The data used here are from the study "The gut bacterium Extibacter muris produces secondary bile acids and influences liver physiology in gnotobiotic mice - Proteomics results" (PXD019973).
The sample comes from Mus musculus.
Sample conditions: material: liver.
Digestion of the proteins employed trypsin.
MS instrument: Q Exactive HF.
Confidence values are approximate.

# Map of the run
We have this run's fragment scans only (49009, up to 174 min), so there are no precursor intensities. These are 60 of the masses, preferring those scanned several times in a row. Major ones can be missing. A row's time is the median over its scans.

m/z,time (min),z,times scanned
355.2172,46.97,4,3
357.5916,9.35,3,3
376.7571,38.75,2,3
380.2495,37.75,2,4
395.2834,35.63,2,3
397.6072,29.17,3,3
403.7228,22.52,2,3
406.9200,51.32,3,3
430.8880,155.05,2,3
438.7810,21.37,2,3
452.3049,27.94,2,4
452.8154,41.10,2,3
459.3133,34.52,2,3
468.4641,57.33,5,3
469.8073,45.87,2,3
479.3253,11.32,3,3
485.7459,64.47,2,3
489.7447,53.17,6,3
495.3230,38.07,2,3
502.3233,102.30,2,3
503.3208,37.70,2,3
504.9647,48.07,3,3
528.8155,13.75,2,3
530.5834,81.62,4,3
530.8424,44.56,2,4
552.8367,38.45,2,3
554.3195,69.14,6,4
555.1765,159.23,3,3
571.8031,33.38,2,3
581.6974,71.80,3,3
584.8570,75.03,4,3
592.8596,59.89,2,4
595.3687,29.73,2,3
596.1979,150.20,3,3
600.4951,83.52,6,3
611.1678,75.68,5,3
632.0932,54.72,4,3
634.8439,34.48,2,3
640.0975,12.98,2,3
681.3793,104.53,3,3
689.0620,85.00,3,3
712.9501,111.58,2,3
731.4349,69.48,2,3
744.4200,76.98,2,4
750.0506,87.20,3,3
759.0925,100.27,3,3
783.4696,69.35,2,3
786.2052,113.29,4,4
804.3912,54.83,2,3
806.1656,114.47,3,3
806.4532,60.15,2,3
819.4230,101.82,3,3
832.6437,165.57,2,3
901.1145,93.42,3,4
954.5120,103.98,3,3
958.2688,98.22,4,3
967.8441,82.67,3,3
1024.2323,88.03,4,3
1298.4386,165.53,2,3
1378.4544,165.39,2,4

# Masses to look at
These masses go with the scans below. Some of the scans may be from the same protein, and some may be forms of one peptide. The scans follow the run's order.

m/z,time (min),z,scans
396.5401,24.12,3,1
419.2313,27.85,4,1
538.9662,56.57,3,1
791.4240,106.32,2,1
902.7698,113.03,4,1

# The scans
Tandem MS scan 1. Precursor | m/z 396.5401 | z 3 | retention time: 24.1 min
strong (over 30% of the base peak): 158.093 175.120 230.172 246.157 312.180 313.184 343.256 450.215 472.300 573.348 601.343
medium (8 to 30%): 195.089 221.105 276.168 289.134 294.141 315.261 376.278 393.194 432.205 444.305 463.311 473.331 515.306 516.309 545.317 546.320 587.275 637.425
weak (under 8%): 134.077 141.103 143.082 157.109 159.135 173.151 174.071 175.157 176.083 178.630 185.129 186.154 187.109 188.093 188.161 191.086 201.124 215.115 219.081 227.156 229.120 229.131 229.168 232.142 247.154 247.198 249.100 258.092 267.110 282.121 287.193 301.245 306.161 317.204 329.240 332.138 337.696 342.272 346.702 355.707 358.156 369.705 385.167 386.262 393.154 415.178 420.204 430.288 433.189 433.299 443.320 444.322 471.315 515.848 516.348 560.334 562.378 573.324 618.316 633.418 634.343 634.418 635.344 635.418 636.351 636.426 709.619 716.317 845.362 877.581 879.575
Candidate peptides:
  (+229.16)-IEEHGSMR - confident, 99%
What each peak is: 230.172 (intact tag), 450.215 (y4), 472.300 (b2), 175.120 (y1), 343.256 (b1), 601.343 (b3), 158.093 (y1-NH3), 573.348 (a3), 315.261 (a1), 444.305 (a2), 294.141 (y5++), 289.134 (y2-NH3), 393.194 (y3), 587.275 (y5), 195.089 (int HG), 432.205 (y4-H2O), 249.100 (int EH-H2O), 369.705 (b4++), 433.189 (y4-NH3), 306.161 (y2), 267.110 (int EH), 191.086 (int SM-CO), 188.093 (y3-H2O++), 845.362 (y7), 157.109 (y1-H2O), 716.317 (y6), 219.081 (int SM), 282.121 (int HGS)

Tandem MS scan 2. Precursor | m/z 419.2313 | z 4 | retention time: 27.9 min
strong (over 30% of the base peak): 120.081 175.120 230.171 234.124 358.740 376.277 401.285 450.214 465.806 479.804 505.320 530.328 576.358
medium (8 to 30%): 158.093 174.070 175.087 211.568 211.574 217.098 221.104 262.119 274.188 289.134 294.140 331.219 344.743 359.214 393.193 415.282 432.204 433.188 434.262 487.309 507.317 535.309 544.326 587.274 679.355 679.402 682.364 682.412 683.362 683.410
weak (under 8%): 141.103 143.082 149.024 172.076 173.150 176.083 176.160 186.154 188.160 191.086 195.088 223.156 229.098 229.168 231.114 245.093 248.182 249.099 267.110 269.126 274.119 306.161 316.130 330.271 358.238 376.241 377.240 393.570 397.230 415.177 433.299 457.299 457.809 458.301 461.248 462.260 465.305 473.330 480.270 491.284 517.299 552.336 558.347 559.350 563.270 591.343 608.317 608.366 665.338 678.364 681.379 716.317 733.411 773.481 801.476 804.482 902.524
Compared with scan 1, the neutral mass is about 486.30 Da heavier. Shared peaks include that scan's y1, y2, y3, y4, y5, y5++ and y6.
Candidate peptides:
  (+229.16)-EK(+229.16)IEEHGSMR - confident, 99%
What each peak is: 230.171 (intact tag), 450.214 (y4), 175.120 (y1), 479.804 (b4++), 358.740 (b2++), 544.326 (b5++), 158.093 (y1-NH3), 415.282 (b3++), 217.098 (y4-NH3++), 359.214 (b1), 294.140 (y5++), 587.274 (y5), 393.193 (y3), 289.134 (y2-NH3), 331.219 (a1), 432.204 (y4-H2O), 433.188 (y4-NH3), 716.317 (y6), 306.161 (y2)

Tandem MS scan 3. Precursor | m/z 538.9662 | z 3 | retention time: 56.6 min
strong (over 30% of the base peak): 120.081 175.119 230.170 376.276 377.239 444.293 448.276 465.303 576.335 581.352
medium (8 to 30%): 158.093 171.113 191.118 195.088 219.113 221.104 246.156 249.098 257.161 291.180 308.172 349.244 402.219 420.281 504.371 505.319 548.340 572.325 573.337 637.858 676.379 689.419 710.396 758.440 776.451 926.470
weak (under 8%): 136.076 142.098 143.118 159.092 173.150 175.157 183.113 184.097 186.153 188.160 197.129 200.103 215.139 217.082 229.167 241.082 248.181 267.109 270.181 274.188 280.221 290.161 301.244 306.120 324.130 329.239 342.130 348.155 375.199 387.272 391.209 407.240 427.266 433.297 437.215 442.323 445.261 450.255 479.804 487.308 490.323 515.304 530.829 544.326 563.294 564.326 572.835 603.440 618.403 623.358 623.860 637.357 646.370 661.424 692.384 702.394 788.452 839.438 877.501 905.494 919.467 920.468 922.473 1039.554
Candidate peptides:
  (+229.16)-FAQLSEEHGIVR - confident, 99%
What each peak is: 230.170 (intact tag), 576.335 (b3), 448.276 (b2), 175.119 (y1), 377.239 (b1), 444.293 (y4), 120.081 (immonium F), 581.352 (y5), 548.340 (a3), 689.419 (b4), 158.093 (y1-NH3), 349.244 (a1), 291.180 (y5++), 195.088 (int HG), 257.161 (y2-NH3), 420.281 (a2), 776.451 (b5), 710.396 (y6), 926.470 (y8), 758.440 (b5-H2O), 308.172 (int HGI), 249.098 (int EH-H2O), 171.113 (int GI), 274.188 (y2), 905.494 (b6), 324.130 (int EHG), 387.272 (y3), 427.266 (y4-NH3), 306.120 (int EHG-H2O), 407.240 (int HGIV), 143.118 (int GI-CO), 877.501 (a6), 267.109 (int EH), 839.438 (y7), 661.424 (a4), 564.326 (y5-NH3), 217.082 (int SE), 692.384 (y6-H2O), 1039.554 (y9), 270.181 (int GIV), 200.103 (int AQ), 437.215 (int EHGI)

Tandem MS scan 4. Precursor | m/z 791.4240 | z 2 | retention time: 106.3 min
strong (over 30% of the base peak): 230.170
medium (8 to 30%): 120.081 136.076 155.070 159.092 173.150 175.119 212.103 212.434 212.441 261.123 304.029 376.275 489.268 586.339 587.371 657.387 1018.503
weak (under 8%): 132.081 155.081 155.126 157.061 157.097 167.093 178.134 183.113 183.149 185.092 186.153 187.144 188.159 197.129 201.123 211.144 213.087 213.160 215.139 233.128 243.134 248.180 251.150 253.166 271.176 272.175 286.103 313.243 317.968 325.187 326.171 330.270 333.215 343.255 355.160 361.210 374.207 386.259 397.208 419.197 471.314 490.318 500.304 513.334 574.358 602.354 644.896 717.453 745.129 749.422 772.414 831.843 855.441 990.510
Candidate peptides: unidentified

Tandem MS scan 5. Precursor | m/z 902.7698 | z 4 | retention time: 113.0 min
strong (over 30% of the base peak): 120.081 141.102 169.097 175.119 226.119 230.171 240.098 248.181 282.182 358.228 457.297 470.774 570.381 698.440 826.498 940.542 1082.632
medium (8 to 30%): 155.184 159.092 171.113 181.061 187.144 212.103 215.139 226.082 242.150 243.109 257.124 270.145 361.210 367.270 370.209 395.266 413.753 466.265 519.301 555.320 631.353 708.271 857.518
Candidate peptides:
  (+229.16)-QVIQQNPALLPALLQQLGQENPQLLQQISR - fairly confident, 90%
What each peak is: 230.171 (intact tag), 570.381 (b3), 282.182 (int PAL), 940.542 (b6), 457.297 (b2), 698.440 (b4), 1082.632 (y9), 358.228 (b1), 826.498 (b5), 175.119 (y1), 631.353 (y5), 395.266 (int PALL), 370.209 (int IQQ), 857.518 (y7)

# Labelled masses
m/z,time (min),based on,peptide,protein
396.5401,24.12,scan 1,(+229.16)-IEEHGSMR,Mup20 (or a close relative)
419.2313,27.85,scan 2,(+229.16)-EK(+229.16)IEEHGSMR,Mup20 (or a close relative)
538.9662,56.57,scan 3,(+229.16)-FAQLSEEHGIVR,Mup20
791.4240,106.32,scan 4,unassigned,-
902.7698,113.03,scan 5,(+229.16)-QVIQQNPALLPALLQQLGQENPQLLQQISR,Rad23a

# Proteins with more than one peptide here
- Scans 1, 2 and 3: 3 peptides of Major urinary protein 20 (Mup20, Q5FW60). These scans cover residues 49-58 and 153-164 of its 181 residues. 2 of the peptides could also come from a close relative.